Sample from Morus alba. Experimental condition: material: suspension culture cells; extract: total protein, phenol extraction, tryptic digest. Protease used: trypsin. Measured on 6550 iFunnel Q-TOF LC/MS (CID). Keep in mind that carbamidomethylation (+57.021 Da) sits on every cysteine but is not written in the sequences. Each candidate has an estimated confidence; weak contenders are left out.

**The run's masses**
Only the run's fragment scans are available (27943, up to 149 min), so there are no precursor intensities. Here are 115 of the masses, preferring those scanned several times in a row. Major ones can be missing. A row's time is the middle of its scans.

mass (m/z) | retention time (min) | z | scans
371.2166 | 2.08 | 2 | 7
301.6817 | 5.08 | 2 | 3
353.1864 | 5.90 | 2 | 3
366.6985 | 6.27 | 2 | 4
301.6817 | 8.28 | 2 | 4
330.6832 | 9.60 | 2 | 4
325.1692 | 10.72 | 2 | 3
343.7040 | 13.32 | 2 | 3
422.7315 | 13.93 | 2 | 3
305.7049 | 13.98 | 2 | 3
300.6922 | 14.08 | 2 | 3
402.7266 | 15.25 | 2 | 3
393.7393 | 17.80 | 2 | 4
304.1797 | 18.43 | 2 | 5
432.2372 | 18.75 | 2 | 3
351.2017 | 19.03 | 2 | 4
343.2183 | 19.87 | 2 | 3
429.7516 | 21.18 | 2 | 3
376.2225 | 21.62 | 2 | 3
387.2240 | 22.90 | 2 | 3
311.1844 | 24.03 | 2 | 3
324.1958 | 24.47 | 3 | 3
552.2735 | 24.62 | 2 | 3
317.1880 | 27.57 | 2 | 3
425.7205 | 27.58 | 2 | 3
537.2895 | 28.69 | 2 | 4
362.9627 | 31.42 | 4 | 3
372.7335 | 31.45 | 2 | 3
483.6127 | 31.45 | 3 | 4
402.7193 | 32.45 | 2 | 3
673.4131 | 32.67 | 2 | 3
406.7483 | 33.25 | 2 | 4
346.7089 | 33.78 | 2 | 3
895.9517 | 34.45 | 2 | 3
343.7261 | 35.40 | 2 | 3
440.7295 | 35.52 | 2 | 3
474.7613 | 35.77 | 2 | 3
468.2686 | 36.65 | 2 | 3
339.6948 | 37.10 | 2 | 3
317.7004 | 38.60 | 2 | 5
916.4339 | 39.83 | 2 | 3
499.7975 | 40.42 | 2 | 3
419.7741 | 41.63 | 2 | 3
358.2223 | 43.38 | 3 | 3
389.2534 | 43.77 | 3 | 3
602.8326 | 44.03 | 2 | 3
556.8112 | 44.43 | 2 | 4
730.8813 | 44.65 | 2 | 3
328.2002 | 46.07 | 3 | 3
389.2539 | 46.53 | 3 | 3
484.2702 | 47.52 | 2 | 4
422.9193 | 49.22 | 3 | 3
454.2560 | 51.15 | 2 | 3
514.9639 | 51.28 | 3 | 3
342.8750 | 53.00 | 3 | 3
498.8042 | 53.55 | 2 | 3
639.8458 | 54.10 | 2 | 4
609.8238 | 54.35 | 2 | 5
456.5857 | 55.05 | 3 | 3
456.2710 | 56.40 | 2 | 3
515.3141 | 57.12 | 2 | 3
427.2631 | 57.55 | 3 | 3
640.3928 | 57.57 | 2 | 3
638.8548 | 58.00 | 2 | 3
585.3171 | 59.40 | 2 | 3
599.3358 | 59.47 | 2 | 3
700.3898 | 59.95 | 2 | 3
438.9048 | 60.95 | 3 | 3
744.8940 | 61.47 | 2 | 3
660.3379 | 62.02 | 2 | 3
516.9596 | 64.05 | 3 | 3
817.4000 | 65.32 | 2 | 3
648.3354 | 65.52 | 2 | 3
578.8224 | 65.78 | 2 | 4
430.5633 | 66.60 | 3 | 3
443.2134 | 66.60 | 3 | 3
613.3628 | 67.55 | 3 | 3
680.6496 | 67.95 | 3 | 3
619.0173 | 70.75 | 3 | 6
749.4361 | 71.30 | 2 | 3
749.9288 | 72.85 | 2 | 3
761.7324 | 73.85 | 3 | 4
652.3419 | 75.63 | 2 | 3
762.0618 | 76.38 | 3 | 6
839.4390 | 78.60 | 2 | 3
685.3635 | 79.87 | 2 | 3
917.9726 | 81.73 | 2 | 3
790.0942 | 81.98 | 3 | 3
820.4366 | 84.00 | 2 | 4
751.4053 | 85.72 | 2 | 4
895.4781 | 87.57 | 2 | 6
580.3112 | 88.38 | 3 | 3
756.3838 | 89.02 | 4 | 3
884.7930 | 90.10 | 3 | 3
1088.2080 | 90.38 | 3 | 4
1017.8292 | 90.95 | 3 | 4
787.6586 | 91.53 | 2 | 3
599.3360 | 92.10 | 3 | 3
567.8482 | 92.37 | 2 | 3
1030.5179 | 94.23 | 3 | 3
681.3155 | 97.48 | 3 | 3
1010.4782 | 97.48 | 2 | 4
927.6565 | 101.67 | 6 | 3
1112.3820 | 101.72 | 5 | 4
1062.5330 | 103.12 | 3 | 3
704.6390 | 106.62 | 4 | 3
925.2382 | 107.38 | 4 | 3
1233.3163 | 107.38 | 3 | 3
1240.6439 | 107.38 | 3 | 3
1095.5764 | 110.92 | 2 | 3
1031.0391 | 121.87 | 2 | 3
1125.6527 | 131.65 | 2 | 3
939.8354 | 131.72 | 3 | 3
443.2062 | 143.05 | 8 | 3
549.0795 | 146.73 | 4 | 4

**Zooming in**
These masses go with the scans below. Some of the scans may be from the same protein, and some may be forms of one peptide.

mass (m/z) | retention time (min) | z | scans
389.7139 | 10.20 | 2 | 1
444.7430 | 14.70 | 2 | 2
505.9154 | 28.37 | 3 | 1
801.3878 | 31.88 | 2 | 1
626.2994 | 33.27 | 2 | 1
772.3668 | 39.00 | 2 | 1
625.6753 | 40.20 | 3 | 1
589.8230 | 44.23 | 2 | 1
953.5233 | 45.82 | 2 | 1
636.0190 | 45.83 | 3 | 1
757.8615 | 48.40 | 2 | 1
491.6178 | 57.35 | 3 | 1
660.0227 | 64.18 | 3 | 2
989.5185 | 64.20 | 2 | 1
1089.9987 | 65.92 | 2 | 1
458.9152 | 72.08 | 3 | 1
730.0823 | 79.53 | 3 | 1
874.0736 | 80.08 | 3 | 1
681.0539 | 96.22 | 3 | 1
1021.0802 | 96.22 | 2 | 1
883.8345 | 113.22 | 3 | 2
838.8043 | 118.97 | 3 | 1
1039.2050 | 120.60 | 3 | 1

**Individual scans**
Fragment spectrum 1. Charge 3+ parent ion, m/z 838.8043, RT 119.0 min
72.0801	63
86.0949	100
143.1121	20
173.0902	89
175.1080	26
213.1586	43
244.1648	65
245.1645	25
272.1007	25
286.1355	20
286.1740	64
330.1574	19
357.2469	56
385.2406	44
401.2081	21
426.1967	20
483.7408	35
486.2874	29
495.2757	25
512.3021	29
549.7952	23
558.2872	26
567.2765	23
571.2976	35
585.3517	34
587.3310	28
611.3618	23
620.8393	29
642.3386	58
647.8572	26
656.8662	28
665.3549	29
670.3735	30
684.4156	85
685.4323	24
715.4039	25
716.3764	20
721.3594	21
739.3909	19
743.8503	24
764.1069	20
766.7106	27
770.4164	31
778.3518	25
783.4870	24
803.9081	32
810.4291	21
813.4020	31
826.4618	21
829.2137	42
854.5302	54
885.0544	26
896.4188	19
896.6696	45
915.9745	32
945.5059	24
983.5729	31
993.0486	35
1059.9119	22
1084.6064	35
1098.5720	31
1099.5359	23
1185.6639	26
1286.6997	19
Fragment assignments: 244.1648 [y2], 357.2469 [y3], 486.2874 [y4], 585.3517 [y5], 684.4156 [y6], 783.4870 [y7], 854.5302 [y8], 983.5729 [y9], 1084.6064 [y10], 1185.6639 [y11], 1286.6997 [y12], 173.0902 [b2], 286.1740 [b3], 385.2406 [b4], 571.2976 [b6], 642.3386 [b7], 810.4291 [b9-18], 213.1586 [internal LV], 286.1355 [internal VDA], 72.0801 [V immonium], 86.0949 [L/I immonium]
Candidate: TALVDAASVSSLLTTTEAVVVELPK 99%
Source protein: Chaperonin CPN60-2 (L484_015157, W9SB24, Morus notabilis)

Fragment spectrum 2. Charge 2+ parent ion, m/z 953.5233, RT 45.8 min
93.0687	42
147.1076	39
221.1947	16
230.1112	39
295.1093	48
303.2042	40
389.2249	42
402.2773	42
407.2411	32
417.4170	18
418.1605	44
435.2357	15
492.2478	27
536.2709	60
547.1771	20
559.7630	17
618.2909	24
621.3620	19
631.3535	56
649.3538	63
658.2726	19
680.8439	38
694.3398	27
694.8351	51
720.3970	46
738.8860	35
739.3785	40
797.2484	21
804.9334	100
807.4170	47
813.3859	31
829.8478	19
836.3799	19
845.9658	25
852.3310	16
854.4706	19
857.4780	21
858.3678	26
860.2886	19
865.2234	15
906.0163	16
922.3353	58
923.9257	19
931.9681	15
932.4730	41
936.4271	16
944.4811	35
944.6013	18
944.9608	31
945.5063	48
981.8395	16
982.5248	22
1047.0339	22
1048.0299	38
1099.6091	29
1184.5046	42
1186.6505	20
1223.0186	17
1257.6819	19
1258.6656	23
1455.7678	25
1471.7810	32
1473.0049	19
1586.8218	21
Fragment assignments: 303.2042 [y3], 402.2773 [y4], 1099.6091 [y12], 1186.6505 [y13], 1257.6819 [y14], 804.9334 [y17(2+)], 854.4706 [y18(2+)], 435.2357 [b4], 649.3538 [b6], 720.3970 [b7], 845.9658 [y18-17(2+)], 631.3535 [b6-18], 694.3398 [b15-18(2+)], 694.8351 [b15-17(2+)], 1586.8218 [b17-17], 407.2411 [a4]
Candidate: TPVHTIASNAGVEGAVVVGK 90%
Source protein: a variant or close relative of Chaperonin CPN60-2 (L484_015157, W9SB24, Morus notabilis)

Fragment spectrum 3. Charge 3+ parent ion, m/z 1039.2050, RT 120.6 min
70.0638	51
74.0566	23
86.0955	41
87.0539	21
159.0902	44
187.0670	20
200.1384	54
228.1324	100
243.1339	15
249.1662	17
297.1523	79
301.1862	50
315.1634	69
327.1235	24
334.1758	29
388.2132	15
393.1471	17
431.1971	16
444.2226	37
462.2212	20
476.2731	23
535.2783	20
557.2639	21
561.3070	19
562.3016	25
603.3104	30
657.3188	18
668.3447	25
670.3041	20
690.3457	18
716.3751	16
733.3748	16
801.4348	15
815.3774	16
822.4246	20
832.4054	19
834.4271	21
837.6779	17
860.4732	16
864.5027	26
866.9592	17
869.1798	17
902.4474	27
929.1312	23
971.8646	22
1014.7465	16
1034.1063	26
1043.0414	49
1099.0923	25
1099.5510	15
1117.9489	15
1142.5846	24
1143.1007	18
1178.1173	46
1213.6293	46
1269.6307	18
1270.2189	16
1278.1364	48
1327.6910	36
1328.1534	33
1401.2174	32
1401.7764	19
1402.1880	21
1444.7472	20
Fragment assignments: 301.1862 [y3], 388.2132 [y4], 535.2783 [y5], 1099.0923 [y21(2+)], 1142.5846 [y22(2+)], 1178.1173 [y23(2+)], 1213.6293 [y24(2+)], 1278.1364 [y25(2+)], 1327.6910 [y26(2+)], 1401.2174 [y27(2+)], 1444.7472 [y28(2+)], 228.1324 [b2], 315.1634 [b3], 561.3070 [b5], 690.3457 [b6], 832.4054 [b8], 716.3751 [y7-18], 1269.6307 [y25-17(2+)], 297.1523 [b3-18], 444.2226 [b4-18], 815.3774 [b8-17], 87.0539 [a1], 200.1384 [a2], 243.1339 [internal LE], 334.1758 [internal SFV], 70.0638 [P immonium], 86.0955 [L/I immonium]
Candidate: NLSFVEAASLPLALETAYGGLELAQFSPGK + a sodium ion in place of a proton (+21.982 Da) (site open) 40%
Source protein: Quinone oxidoreductase-like protein (L484_020498, W9SPT9, Morus notabilis), if the peptide is right

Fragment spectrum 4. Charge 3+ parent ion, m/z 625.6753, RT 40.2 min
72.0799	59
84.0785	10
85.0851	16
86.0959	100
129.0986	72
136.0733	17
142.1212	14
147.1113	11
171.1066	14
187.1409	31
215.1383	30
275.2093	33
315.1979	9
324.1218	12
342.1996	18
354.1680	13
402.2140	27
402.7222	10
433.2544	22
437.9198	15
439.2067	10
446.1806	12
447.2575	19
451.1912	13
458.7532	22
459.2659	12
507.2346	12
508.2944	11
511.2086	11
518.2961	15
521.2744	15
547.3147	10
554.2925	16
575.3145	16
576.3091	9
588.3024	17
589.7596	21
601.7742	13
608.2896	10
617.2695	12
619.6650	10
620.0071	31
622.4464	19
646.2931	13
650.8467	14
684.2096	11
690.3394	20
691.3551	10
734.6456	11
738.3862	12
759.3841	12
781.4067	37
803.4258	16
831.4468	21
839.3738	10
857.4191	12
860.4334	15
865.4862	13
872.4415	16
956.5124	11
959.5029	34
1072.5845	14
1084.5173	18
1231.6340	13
Fragment assignments: 147.1113 [y1], 275.2093 [y2], 447.2575 [y4], 518.2961 [y5], 575.3145 [y6], 690.3394 [y7], 803.4258 [y8], 402.2140 [y8(2+)], 458.7532 [y9(2+)], 508.2944 [y10(2+)], 1231.6340 [y12], 781.4067 [y15(2+)], 521.2744 [y15(3+)], 759.3841 [b7], 860.4334 [b8], 959.5029 [b9], 1072.5845 [b10], 650.8467 [b12(2+)], 619.6650 [prec-18(3+)], 620.0071 [prec-17(3+)], 215.1383 [internal TI], 342.1996 [internal ILD], 72.0799 [V immonium], 86.0959 [L/I immonium]
Candidate: VTISKDDTVILDGAGDKK 99%
Source protein: a variant or close relative of Chaperonin CPN60-2 (L484_015157, W9SB24, Morus notabilis)

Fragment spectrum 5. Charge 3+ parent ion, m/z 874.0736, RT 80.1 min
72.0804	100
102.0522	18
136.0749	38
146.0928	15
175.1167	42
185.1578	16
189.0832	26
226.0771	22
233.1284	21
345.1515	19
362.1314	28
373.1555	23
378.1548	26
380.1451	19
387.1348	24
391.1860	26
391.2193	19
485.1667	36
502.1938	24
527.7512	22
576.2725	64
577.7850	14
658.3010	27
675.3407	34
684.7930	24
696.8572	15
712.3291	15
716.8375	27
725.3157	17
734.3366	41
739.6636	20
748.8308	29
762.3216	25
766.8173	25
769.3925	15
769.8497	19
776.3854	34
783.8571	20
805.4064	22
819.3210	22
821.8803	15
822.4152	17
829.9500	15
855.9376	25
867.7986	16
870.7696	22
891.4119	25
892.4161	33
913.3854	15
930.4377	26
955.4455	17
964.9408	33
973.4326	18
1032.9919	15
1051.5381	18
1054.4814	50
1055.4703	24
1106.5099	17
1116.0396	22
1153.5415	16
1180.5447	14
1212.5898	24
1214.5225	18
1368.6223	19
Fragment assignments: 175.1167 [y1], 391.1860 [y3], 576.2725 [y5], 675.3407 [y6], 776.3854 [y7], 891.4119 [y8], 1054.4814 [y9], 527.7512 [y9(2+)], 1153.5415 [y10], 762.3216 [b6], 1106.5099 [b9], 1368.6223 [b11], 684.7930 [b11(2+)], 734.3366 [b12(2+)], 783.8571 [b13(2+)], 973.4326 [b16(2+)], 658.3010 [y6-17], 1180.5447 [y20-17(2+)], 226.0771 [b2-18], 373.1555 [b3-18], 502.1938 [b4-18], 725.3157 [b12-18(2+)], 964.9408 [b16-17(2+)], 1214.5225 [b21-18(2+)], 362.1314 [internal YDT-18], 380.1451 [internal YDT], 72.0804 [V immonium], 136.0749 [Y immonium]
Candidate: ENFEELSEKFDVVYDTVGQSER 99%
Source protein: Quinone oxidoreductase-like protein (L484_020498, W9SPT9, Morus notabilis)

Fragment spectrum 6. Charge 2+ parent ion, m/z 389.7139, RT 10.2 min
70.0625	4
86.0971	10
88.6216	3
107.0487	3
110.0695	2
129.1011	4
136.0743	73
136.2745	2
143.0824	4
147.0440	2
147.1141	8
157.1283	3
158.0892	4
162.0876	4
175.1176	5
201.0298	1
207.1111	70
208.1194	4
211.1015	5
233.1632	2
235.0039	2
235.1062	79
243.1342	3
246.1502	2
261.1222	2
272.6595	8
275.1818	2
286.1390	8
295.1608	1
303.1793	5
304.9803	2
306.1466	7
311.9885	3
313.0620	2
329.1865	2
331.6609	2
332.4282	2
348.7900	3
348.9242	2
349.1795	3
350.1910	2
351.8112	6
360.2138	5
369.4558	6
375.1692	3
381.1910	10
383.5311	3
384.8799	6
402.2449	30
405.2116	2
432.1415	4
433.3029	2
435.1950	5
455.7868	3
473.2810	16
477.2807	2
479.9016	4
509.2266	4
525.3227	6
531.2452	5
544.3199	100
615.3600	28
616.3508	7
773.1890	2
Fragment assignments: 175.1176 [y1], 303.1793 [y2], 402.2449 [y3], 473.2810 [y4], 544.3199 [y5], 272.6595 [y5(2+)], 615.3600 [y6], 235.1062 [b2], 306.1466 [b3], 207.1111 [a2], 143.0824 [internal AA], 136.0743 [Y immonium]
Candidate: YAAAVQR 99%
Source protein: 21 kDa protein (L484_011998, W9RGV6, Morus notabilis)

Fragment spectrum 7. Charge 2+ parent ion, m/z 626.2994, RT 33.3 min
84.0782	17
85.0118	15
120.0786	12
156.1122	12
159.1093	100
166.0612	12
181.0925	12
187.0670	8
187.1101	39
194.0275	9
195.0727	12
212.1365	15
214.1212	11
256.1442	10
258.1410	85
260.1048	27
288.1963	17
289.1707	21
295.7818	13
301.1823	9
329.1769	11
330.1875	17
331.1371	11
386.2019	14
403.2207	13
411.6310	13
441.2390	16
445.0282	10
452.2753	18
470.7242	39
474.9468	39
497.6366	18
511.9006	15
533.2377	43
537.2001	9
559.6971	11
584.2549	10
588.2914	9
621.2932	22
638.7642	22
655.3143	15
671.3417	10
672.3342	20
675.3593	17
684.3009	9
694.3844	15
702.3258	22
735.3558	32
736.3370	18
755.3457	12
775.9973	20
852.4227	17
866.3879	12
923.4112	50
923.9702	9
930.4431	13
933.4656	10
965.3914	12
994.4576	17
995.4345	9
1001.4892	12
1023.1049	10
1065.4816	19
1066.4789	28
Fragment assignments: 621.2932 [y5], 735.3558 [y6], 866.3879 [y7], 923.4112 [y8], 994.4576 [y9], 1065.4816 [y10], 533.2377 [y10(2+)], 187.1101 [b2], 258.1410 [b3], 329.1769 [b4], 386.2019 [b5], 702.3258 [b8], 930.4431 [y9-64], 1001.4892 [y10-64], 684.3009 [b8-18], 260.1048 [internal AGM]
Candidate: SVAAGMNAM[Oxidation]DLR 90%
Source protein: Chaperonin CPN60-2 (L484_015157, W9SB24, Morus notabilis)

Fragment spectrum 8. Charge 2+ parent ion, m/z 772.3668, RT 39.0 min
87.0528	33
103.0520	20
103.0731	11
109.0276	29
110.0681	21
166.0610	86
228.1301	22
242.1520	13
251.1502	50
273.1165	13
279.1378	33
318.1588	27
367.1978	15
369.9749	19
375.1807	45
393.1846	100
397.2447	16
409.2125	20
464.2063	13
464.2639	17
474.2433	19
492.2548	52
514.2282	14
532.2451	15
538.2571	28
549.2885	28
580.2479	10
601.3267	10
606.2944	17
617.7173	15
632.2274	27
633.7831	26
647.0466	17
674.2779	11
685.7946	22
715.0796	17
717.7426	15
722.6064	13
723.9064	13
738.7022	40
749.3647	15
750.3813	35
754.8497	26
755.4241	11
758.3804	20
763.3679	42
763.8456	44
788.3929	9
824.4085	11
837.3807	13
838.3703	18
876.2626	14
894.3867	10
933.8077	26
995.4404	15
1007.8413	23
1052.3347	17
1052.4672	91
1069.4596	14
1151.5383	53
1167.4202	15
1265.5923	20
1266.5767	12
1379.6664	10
Fragment assignments: 409.2125 [y3], 538.2571 [y4], 837.3807 [y9], 995.4404 [y11], 1052.4672 [y12], 1151.5383 [y13], 1265.5923 [y14], 166.0610 [b1], 279.1378 [b2], 393.1846 [b3], 492.2548 [b4], 606.2944 [b6], 375.1807 [b3-18], 474.2433 [b4-18], 532.2451 [b5-17], 251.1502 [a2], 763.3679 [prec-18(2+)], 763.8456 [prec-17(2+)], 273.1165 [internal GGTG], 110.0681 [H immonium]
Candidate: [Formyl]-HLNVGGTGAGGGESFR 90%
Source protein: 21 kDa protein (L484_011998, W9RGV6, Morus notabilis)

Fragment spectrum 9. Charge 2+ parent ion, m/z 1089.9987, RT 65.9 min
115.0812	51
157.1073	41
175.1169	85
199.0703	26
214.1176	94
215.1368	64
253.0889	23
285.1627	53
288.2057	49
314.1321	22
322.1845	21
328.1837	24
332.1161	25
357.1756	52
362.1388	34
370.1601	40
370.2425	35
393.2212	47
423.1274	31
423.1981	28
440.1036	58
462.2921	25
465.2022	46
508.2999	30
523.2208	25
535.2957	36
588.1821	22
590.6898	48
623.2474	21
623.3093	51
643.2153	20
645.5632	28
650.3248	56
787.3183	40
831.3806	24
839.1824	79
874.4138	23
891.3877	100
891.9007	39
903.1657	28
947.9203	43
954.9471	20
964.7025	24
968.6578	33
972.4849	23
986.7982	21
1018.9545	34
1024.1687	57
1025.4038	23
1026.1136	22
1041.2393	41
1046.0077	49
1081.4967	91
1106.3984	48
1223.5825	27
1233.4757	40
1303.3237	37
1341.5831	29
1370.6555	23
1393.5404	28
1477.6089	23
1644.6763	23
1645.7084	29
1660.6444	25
Fragment assignments: 175.1169 [y1], 288.2057 [y2], 874.4138 [y8], 1644.6763 [y14], 891.3877 [y15(2+)], 947.9203 [y16(2+)], 1018.9545 [y18(2+)], 214.1176 [b3], 535.2957 [b6], 650.3248 [b7], 1477.6089 [b14], 157.1073 [y1-18], 1081.4967 [prec-17(2+)], 322.1845 [internal ALH], 393.2212 [internal AALH]
Candidate: AAAALHDCFSNFGDAVDEIR 99%
Source protein: 21 kDa protein (L484_011998, W9RGV6, Morus notabilis)

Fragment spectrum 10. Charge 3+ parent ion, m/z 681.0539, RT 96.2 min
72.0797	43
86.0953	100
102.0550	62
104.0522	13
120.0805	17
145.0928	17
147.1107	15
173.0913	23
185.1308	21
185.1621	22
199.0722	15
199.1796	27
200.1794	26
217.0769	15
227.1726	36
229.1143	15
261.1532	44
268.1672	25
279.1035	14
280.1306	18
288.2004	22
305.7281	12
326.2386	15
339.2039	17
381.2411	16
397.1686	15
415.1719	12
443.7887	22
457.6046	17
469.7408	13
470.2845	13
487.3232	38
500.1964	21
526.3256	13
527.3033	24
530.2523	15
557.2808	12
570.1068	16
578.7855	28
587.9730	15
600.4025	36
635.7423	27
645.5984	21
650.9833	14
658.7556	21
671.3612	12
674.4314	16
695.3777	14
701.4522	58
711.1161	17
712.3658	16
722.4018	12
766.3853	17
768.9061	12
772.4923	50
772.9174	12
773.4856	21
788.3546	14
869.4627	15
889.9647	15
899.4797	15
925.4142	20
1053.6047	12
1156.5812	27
Fragment assignments: 147.1107 [y1], 261.1532 [y2], 487.3232 [y4], 600.4025 [y5], 701.4522 [y6], 772.4923 [y7], 227.1726 [b2], 326.2386 [b3], 526.3256 [b5], 869.4627 [b8], 1156.5812 [b11], 899.4797 [y17-17(2+)], 722.4018 [b7-18], 199.1796 [a2], 72.0797 [V immonium], 86.0953 [L/I immonium], 102.0550 [E immonium]
Candidate: LIVAEDVESEALATLIINK 99%
Source protein: Chaperonin CPN60-2 (L484_015157, W9SB24, Morus notabilis)

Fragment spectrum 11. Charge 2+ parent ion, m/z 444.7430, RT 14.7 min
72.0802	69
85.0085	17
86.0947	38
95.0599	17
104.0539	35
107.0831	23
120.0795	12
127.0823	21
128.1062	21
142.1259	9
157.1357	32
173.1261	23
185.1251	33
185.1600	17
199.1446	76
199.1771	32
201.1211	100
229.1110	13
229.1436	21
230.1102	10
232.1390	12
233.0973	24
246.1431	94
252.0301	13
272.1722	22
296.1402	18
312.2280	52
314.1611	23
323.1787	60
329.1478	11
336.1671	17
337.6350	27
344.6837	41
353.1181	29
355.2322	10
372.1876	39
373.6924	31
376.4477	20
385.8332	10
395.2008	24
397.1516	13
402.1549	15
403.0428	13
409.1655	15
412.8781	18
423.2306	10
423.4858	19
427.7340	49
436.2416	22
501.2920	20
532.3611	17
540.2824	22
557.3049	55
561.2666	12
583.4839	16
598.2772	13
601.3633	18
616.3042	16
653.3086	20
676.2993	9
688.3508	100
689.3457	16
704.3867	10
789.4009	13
Fragment assignments: 232.1390 [y2], 557.3049 [y5], 688.3508 [y6], 344.6837 [y6(2+)], 789.4009 [y7], 395.2008 [y7(2+)], 201.1211 [b2], 540.2824 [y5-17], 336.1671 [y6-17(2+)], 173.1261 [a2], 72.0802 [V immonium], 104.0539 [M immonium]
Candidate: VTMGPK[Carbamyl]GR 70%
Source protein: Chaperonin CPN60-2 (L484_015157, W9SB24, Morus notabilis), if the peptide is right

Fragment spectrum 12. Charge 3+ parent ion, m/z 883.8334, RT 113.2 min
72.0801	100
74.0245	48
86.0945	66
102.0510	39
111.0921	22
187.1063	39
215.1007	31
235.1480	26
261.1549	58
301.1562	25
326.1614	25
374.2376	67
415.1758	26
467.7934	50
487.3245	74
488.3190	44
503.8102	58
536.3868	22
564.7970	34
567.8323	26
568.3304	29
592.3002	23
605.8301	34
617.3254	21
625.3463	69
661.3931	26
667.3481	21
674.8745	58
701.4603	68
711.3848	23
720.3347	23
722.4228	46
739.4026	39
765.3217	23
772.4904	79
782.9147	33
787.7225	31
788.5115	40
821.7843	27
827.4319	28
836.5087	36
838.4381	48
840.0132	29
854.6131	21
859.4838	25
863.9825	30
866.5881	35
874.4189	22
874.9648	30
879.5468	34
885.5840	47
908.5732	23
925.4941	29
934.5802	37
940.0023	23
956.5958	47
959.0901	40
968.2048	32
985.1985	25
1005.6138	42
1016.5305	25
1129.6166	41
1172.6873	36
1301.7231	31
Against scan 10, the neutral mass is about 608.34 Da heavier. The peaks in common include scan 10's y2, y4, y6 and y7. Moved by the same mass: scan 10's b3 to 934.5802 (b8 here).
Fragment assignments: 261.1549 [y2], 374.2376 [y3], 487.3245 [y4], 701.4603 [y6], 772.4904 [y7], 885.5840 [y8], 956.5958 [y9], 1172.6873 [y11], 1301.7231 [y12], 722.4228 [b6], 934.5802 [b8], 467.7934 [b8(2+)], 1005.6138 [b9], 567.8323 [b10(2+)], 625.3463 [b11(2+)], 674.8745 [b12(2+)], 739.4026 [b13(2+)], 782.9147 [b14(2+)], 838.4381 [b15-18(2+)], 1016.5305 [b19-18(2+)], 1129.6166 [b21-18(2+)], 187.1063 [internal DV-28], 215.1007 [internal DV], 72.0801 [V immonium], 86.0945 [L/I immonium], 568.3304 [b10(2+) M+1]
Candidate: NQRPLLIVAEDVESEALATLIINK 99%
Source protein: Chaperonin CPN60-2 (L484_015157, W9SB24, Morus notabilis)

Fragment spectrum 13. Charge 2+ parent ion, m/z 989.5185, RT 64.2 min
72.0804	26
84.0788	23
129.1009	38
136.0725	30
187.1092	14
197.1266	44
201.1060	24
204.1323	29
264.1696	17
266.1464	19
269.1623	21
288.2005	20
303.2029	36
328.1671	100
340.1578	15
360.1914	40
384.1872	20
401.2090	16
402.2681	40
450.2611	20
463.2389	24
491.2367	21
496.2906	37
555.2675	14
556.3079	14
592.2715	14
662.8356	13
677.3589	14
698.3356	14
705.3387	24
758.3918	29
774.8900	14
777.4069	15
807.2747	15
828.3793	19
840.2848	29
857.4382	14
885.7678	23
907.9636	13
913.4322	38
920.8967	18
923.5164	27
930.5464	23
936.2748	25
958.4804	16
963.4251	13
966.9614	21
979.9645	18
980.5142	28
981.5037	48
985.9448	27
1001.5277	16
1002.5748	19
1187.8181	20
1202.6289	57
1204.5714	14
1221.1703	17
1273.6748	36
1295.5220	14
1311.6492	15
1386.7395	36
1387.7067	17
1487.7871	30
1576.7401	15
Fragment assignments: 204.1323 [y2], 303.2029 [y3], 402.2681 [y4], 1202.6289 [y13], 1273.6748 [y14], 1386.7395 [y15], 1487.7871 [y16], 328.1671 [b3], 491.2367 [b4], 592.2715 [b5], 1204.5714 [b12], 1576.7401 [b16], 129.1009 [y1-18], 187.1092 [y2-17], 758.3918 [b7-18], 201.1060 [a2], 980.5142 [prec-18(2+)], 360.1914 [internal PVY], 72.0804 [V immonium], 84.0788 [K-17 immonium], 136.0725 [Y immonium]
Candidate: MPVYTIASNAGVEGSVVVGK 90%
Source protein: Chaperonin CPN60-2 (L484_015157, W9SB24, Morus notabilis)

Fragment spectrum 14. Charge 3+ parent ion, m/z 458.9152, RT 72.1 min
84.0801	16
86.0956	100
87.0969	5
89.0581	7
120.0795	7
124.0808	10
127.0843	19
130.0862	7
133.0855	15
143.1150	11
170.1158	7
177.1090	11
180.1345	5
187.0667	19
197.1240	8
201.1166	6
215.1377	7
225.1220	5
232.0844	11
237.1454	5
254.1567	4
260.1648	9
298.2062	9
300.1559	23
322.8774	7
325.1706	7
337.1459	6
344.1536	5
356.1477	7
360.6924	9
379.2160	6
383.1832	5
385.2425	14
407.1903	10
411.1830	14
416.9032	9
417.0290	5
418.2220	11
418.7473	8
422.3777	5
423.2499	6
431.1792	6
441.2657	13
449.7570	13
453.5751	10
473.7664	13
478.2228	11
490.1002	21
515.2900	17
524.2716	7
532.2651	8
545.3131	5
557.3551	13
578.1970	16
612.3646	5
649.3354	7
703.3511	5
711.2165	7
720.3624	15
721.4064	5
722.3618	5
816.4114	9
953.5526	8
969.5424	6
Fragment assignments: 407.1903 [y3], 649.3354 [y5], 325.1706 [y5(2+)], 720.3624 [y6], 360.6924 [y6(2+)], 473.7664 [y8(2+)], 300.1559 [b3], 130.0862 [y1-17], 703.3511 [y6-17], 225.1220 [b2-18], 411.1830 [b4-18], 524.2716 [b5-18], 215.1377 [a2], 84.0801 [K-17 immonium], 86.0956 [L/I immonium]
Candidate: EIGELIAK[Carbamyl]AMEK 30% or EIGELIAKAMEK[Carbamyl] 10%
Same sequence; the site is what is uncertain.
Source protein: Chaperonin CPN60-2 (L484_015157, W9SB24, Morus notabilis), if the peptide is right

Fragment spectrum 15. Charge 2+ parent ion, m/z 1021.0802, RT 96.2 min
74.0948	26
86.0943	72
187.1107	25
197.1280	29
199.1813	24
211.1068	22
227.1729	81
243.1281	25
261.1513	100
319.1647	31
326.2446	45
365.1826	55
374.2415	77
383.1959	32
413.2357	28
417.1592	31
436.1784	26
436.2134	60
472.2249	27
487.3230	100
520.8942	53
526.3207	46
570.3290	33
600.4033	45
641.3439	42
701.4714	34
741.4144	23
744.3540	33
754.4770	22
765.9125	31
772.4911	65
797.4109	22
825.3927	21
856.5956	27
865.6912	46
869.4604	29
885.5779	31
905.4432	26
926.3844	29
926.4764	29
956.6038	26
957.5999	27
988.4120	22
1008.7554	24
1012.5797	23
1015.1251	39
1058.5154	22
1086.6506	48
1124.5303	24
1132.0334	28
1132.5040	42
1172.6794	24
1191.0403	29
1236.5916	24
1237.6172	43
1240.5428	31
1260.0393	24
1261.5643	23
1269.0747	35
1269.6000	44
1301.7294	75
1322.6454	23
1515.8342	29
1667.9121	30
The same neutral mass as scan 10, at another charge and at about the same time. The peaks in common include that scan's b2, b3, b5, b8, y2, y4, y5 and y7.
Fragment assignments: 261.1513 [y2], 374.2415 [y3], 487.3230 [y4], 600.4033 [y5], 772.4911 [y7], 885.5779 [y8], 956.6038 [y9], 1172.6794 [y11], 1301.7294 [y12], 1515.8342 [y14], 227.1729 [b2], 326.2446 [b3], 526.3207 [b5], 641.3439 [b6], 869.4604 [b8], 1667.9121 [b16], 754.4770 [y7-18], 199.1813 [a2], 1012.5797 [prec-17(2+)], 413.2357 [internal IVAE], 417.1592 [internal ESEA], 86.0943 [L/I immonium], 957.5999 [y9 M+1]
Candidate: LIVAEDVESEALATLIINK 99%
Source protein: Chaperonin CPN60-2 (L484_015157, W9SB24, Morus notabilis)

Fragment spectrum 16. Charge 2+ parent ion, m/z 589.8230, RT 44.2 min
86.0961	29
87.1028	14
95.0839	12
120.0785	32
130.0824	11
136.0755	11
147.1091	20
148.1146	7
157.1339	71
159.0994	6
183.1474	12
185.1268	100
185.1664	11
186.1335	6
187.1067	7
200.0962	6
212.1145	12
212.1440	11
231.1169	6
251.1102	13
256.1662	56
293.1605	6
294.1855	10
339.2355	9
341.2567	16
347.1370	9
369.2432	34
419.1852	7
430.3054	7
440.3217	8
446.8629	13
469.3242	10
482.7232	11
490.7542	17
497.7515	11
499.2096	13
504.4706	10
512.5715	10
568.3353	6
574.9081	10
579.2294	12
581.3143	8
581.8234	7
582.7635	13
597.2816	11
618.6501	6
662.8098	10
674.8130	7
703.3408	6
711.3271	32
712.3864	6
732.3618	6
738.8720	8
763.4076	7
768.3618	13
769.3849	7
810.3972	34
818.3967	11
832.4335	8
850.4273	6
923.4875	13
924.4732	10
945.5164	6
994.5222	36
Fragment assignments: 597.2816 [y5], 711.3271 [y6], 810.3972 [y7], 923.4875 [y8], 994.5222 [y9], 185.1268 [b2], 256.1662 [b3], 369.2432 [b4], 157.1339 [a2], 581.3143 [prec-17(2+)], 86.0961 [L/I immonium], 136.0755 [Y immonium]
Candidate: ALALVNSYAEK 99%
Source protein: 21 kDa protein (L484_011998, W9RGV6, Morus notabilis)

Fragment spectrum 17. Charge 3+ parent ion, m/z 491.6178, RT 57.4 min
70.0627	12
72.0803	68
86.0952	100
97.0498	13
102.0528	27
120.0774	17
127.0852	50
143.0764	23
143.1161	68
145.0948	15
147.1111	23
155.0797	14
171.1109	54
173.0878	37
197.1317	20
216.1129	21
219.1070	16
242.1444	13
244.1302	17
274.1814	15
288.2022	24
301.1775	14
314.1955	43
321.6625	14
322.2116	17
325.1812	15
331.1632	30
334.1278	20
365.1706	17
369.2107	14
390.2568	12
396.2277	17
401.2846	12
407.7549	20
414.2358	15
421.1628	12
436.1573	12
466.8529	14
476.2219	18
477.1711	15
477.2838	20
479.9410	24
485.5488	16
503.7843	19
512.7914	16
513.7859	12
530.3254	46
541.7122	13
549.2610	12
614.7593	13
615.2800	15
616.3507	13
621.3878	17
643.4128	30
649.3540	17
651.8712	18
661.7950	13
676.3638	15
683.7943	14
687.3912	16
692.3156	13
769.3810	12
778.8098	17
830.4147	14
Fragment assignments: 288.2022 [y2], 401.2846 [y3], 530.3254 [y4], 643.4128 [y5], 322.2116 [y5(2+)], 407.7549 [y6(2+)], 616.3507 [y11(2+)], 651.8712 [y12(2+)], 687.3912 [y13(2+)], 171.1109 [b2], 414.2358 [b5], 325.1812 [b4-18], 396.2277 [b5-18], 143.1161 [a2], 244.1302 [internal AAT], 331.1632 [internal ATAS], 72.0803 [V immonium], 86.0952 [L/I immonium]
Candidate: VAATASTGK[Carbamyl]LELLR 85%
Source protein: Quinone oxidoreductase-like protein (L484_020498, W9SPT9, Morus notabilis)

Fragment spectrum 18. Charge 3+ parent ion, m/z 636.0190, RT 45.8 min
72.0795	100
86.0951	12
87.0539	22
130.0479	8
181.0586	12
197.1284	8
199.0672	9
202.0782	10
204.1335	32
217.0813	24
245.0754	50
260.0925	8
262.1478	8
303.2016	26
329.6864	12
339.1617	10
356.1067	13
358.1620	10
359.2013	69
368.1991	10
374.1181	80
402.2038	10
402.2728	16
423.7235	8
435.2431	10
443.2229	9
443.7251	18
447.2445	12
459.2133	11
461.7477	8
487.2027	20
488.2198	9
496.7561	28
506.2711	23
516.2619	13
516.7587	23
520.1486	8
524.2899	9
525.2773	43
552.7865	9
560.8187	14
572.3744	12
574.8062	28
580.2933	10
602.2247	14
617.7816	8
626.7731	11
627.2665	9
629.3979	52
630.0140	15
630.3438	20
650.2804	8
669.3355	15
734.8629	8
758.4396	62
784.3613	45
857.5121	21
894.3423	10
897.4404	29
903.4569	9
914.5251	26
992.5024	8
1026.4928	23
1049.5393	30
Same neutral mass as scan 2, at another charge and at about the same time. Recurring here: that scan's b4, y3 and y4.
Fragment assignments: 204.1335 [y2], 303.2016 [y3], 402.2728 [y4], 572.3744 [y6], 629.3979 [y7], 758.4396 [y8], 857.5121 [y9], 914.5251 [y10], 435.2431 [b4], 992.5024 [b10], 496.7561 [b10(2+)], 1049.5393 [b11], 525.2773 [b11(2+)], 574.8062 [b12(2+)], 903.4569 [b9-18], 516.2619 [b11-18(2+)], 516.7587 [b11-17(2+)], 630.0140 [prec-18(3+)], 630.3438 [prec-17(3+)], 197.1284 [internal PV], 72.0795 [V immonium], 86.0951 [L/I immonium], 87.0539 [N immonium]
Candidate: TPVHTIASNAGVEGAVVVGK 90%
Source protein: a variant or close relative of Chaperonin CPN60-2 (L484_015157, W9SB24, Morus notabilis)
Probable second peptide in the scan: DEEIDYFPSR/2 at m/z 635.78, with 245.0754 [b2], 359.2013 [y3], 374.1181 [b3], 487.2027 [b4], 506.2711 [y4], 669.3355 [y5], 784.3613 [y6], 897.4404 [y7], 1026.4928 [y8]

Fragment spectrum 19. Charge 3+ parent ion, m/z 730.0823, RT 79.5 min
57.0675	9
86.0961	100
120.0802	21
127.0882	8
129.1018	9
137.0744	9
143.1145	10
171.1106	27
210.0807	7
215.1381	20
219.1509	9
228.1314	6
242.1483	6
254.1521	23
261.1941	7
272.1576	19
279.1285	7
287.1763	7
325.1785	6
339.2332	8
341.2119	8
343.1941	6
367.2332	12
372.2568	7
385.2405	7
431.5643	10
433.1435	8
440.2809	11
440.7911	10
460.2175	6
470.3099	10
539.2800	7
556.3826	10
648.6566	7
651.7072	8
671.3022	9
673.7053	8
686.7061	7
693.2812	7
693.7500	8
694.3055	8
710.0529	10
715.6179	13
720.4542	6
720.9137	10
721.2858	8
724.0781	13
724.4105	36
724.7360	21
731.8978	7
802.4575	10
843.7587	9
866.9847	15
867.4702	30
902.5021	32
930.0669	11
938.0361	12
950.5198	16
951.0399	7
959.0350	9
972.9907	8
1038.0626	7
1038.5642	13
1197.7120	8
Fragment assignments: 372.2568 [y3], 556.3826 [y5], 470.3099 [y8(2+)], 1197.7120 [y10], 720.9137 [y13(2+)], 802.4575 [y14(2+)], 866.9847 [y15(2+)], 902.5021 [y16(2+)], 959.0350 [y17(2+)], 1038.0626 [y19(2+)], 171.1106 [b2], 272.1576 [b3], 385.2405 [b4], 129.1018 [y1-18], 950.5198 [y17-17(2+)], 254.1521 [b3-18], 367.2332 [b4-18], 143.1145 [a2], 724.0781 [prec-18(3+)], 724.4105 [prec-17(3+)], 215.1381 [internal TL], 343.1941 [internal GTLA], 86.0961 [L/I immonium], 1038.5642 [y19(2+) M+1]
Candidate: IGTLAEYTAAEEK[Carbamyl]VLALKPK 80%
Source protein: a variant or close relative of Quinone oxidoreductase-like protein (L484_020498, W9SPT9, Morus notabilis), if the peptide is right

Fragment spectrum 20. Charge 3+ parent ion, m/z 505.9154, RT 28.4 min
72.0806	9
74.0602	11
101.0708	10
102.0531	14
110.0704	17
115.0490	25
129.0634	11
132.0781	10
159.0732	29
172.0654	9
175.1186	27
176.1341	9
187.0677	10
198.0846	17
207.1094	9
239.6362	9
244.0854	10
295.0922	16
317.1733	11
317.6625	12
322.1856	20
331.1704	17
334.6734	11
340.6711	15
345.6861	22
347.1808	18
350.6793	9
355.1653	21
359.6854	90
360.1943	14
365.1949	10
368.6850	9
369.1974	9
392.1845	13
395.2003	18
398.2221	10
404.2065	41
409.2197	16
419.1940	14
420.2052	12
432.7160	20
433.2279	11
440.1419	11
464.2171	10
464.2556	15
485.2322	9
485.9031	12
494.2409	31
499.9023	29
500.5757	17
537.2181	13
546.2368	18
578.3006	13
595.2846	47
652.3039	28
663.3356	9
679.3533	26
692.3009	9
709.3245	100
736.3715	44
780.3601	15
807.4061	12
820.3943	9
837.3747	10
Compared with scan 8, the neutral mass is about 27.99 Da lighter. Shared peaks include that scan's y3 and y9. Moved by the same mass: that scan's b3 to 365.1949, b4 to 464.2556, b6 to 578.3006.
Fragment assignments: 175.1186 [y1], 322.1856 [y2], 409.2197 [y3], 595.2846 [y5], 652.3039 [y6], 709.3245 [y7], 355.1653 [y7(2+)], 780.3601 [y8], 837.3747 [y9], 419.1940 [y9(2+)], 365.1949 [b3], 464.2556 [b4], 578.3006 [b6], 679.3533 [b7], 736.3715 [b8], 368.6850 [b8(2+)], 807.4061 [b9], 404.2065 [b9(2+)], 432.7160 [b10(2+)], 692.3009 [y7-17], 347.1808 [b3-18], 331.1704 [b7-18(2+)], 359.6854 [b8-18(2+)], 395.2003 [b9-18(2+)], 499.9023 [prec-18(3+)], 115.0490 [internal GG], 72.0806 [V immonium], 74.0602 [T immonium], 102.0531 [E immonium], 110.0704 [H immonium]
Candidate: HLNVGGTGAGGGESFR 99%
Source protein: 21 kDa protein (L484_011998, W9RGV6, Morus notabilis)

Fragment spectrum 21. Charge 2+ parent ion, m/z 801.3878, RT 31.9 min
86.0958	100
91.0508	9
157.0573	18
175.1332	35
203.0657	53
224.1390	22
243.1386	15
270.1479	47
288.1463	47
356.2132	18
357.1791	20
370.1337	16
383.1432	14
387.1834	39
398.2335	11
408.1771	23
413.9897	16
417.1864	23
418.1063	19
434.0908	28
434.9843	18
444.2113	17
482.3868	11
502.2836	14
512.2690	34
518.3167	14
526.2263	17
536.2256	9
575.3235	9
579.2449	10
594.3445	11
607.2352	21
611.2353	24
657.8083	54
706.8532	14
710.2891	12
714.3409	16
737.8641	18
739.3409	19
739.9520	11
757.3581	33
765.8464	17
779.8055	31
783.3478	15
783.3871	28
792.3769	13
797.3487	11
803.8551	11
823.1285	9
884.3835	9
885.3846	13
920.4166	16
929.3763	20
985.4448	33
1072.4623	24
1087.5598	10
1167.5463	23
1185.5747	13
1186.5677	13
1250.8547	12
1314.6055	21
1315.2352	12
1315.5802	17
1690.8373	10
Fragment assignments: 884.3835 [y7], 985.4448 [y8], 1072.4623 [y9], 1185.5747 [y10], 1314.6055 [y11], 657.8083 [y11(2+)], 714.3409 [y12(2+)], 920.4166 [b9], 1167.5463 [y10-18], 270.1479 [b3-18], 512.2690 [b5-18], 792.3769 [prec-18(2+)], 86.0958 [L/I immonium], 1186.5677 [y10 M+1]
Candidate: SSIELSTSDYDKEK 90%
Source protein: Chaperonin CPN60-2 (L484_015157, W9SB24, Morus notabilis)

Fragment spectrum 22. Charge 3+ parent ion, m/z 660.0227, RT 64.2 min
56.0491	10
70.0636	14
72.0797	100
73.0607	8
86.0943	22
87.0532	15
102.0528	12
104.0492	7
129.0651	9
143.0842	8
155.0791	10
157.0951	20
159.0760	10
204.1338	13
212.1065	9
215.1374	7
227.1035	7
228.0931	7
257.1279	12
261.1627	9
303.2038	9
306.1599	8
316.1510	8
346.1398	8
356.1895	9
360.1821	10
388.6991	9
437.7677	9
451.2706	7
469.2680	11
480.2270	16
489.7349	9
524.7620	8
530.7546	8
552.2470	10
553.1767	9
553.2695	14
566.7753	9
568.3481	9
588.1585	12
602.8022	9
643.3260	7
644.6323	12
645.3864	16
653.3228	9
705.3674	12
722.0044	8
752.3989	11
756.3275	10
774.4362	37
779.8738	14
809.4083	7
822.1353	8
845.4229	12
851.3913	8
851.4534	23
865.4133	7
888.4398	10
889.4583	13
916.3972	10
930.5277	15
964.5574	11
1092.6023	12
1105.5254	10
Fragment assignments: 204.1338 [y2], 303.2038 [y3], 645.3864 [y7], 774.4362 [y8], 930.5277 [y10], 705.3674 [b6], 1105.5254 [b11], 845.4229 [b8-18], 70.0636 [P immonium], 72.0797 [V immonium], 86.0943 [L/I immonium]
Candidate: MPVYTIASNAGVEGSVVVGK 90%
Source protein: Chaperonin CPN60-2 (L484_015157, W9SB24, Morus notabilis)
Probable second peptide in the scan: GAVGALVVYDISR/2 at m/z 660.36, with 129.0651 [b2], 568.3481 [b7], 653.3228 [y5], 752.3989 [y6], 1092.6023 [y10]

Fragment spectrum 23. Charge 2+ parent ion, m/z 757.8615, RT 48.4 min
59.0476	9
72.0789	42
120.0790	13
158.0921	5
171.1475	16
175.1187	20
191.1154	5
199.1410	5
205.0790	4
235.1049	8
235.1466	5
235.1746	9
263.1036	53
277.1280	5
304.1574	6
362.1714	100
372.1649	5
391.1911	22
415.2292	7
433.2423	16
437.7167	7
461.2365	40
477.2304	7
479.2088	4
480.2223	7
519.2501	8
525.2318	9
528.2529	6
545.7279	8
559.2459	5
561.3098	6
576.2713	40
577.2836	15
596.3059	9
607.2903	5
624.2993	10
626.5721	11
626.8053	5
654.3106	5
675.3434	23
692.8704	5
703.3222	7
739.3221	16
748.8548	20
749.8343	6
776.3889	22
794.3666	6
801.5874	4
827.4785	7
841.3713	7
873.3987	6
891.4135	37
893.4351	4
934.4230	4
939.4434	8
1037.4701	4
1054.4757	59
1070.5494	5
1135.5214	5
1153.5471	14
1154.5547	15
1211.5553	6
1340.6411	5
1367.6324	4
Compared with scan 5, the neutral mass is about 1105.49 Da lighter. Recurring here: scan 5's y1, y3, y5, y6, y7, y8, y9 and y10.
Fragment assignments: 175.1187 [y1], 304.1574 [y2], 391.1911 [y3], 519.2501 [y4], 576.2713 [y5], 675.3434 [y6], 776.3889 [y7], 891.4135 [y8], 1054.4757 [y9], 1153.5471 [y10], 577.2836 [y10(2+)], 626.8053 [y11(2+)], 1367.6324 [y12], 263.1036 [b2], 362.1714 [b3], 461.2365 [b4], 624.2993 [b5], 739.3221 [b6], 939.4434 [b8], 1211.5553 [b11], 158.0921 [y1-17], 559.2459 [y5-17], 873.3987 [y8-18], 1135.5214 [y10-18], 235.1049 [a2], 433.2423 [a4], 596.3059 [a5], 748.8548 [prec-18(2+)], 477.2304 [internal DVVY], 479.2088 [internal VYDT], 72.0789 [V immonium], 120.0790 [F immonium], 1154.5547 [y10 M+1]
Candidate: FDVVYDTVGQSER 99%
Source protein: Quinone oxidoreductase-like protein (L484_020498, W9SPT9, Morus notabilis)

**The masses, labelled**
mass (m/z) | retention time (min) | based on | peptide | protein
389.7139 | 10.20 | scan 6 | YAAAVQR | 21 kDa protein (W9RGV6)
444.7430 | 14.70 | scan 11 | VTMGPK[Carbamyl]GR (uncertain) | Chaperonin CPN60-2 (W9SB24), if the peptide is right
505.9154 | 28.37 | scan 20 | HLNVGGTGAGGGESFR | 21 kDa protein (W9RGV6)
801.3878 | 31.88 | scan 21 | SSIELSTSDYDKEK | Chaperonin CPN60-2 (W9SB24)
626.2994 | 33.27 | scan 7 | SVAAGMNAM[Oxidation]DLR | Chaperonin CPN60-2 (W9SB24)
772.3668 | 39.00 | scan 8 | [Formyl]-HLNVGGTGAGGGESFR | 21 kDa protein (W9RGV6)
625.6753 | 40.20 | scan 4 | VTISKDDTVILDGAGDKK | a variant or close relative of Chaperonin CPN60-2 (W9SB24)
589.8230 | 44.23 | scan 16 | ALALVNSYAEK | 21 kDa protein (W9RGV6)
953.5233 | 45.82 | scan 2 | TPVHTIASNAGVEGAVVVGK | a variant or close relative of Chaperonin CPN60-2 (W9SB24)
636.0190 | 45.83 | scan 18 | TPVHTIASNAGVEGAVVVGK | a variant or close relative of Chaperonin CPN60-2 (W9SB24)
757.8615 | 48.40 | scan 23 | FDVVYDTVGQSER | Quinone oxidoreductase-like protein (W9SPT9)
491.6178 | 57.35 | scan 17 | VAATASTGK[Carbamyl]LELLR | Quinone oxidoreductase-like protein (W9SPT9)
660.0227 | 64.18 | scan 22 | MPVYTIASNAGVEGSVVVGK | Chaperonin CPN60-2 (W9SB24)
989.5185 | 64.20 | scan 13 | MPVYTIASNAGVEGSVVVGK | Chaperonin CPN60-2 (W9SB24)
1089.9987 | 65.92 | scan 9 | AAAALHDCFSNFGDAVDEIR | 21 kDa protein (W9RGV6)
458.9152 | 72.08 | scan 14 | EIGELIAK[Carbamyl]AMEK (only a guess) | Chaperonin CPN60-2 (W9SB24), if the peptide is right
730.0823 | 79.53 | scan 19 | IGTLAEYTAAEEK[Carbamyl]VLALKPK (uncertain) | a variant or close relative of Quinone oxidoreductase-like protein (W9SPT9), if the peptide is right
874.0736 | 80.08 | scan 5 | ENFEELSEKFDVVYDTVGQSER | Quinone oxidoreductase-like protein (W9SPT9)
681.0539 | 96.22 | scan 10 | LIVAEDVESEALATLIINK | Chaperonin CPN60-2 (W9SB24)
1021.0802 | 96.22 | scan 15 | LIVAEDVESEALATLIINK | Chaperonin CPN60-2 (W9SB24)
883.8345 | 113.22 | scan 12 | NQRPLLIVAEDVESEALATLIINK | Chaperonin CPN60-2 (W9SB24)
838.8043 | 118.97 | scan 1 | TALVDAASVSSLLTTTEAVVVELPK | Chaperonin CPN60-2 (W9SB24)
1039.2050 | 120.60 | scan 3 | NLSFVEAASLPLALETAYGGLELAQFSPGK + a sodium ion in place of a proton (+21.982 Da) (site open) (only a guess) | Quinone oxidoreductase-like protein (W9SPT9), if the peptide is right

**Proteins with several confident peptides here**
- Scans 1, 2, 4, 7, 10, 12, 13, 15, 18, 21 and 22: 8 peptides of Chaperonin CPN60-2 (L484_015157, W9SB24, Morus notabilis) or of its close relatives. Scans 11 and 14 may belong here too.
- Scans 5, 17 and 23: 3 peptides of Quinone oxidoreductase-like protein (L484_020498, W9SPT9, Morus notabilis). These scans cover residues 186-199 and 212-233 of its 318 residues. Scans 3 and 19 may belong here too.
- Scans 6, 8, 9, 16 and 20: 4 peptides of 21 kDa protein (L484_011998, W9RGV6, Morus notabilis). These scans cover residues 66-72, 111-130, 138-153 and 203-213 of its 216 residues.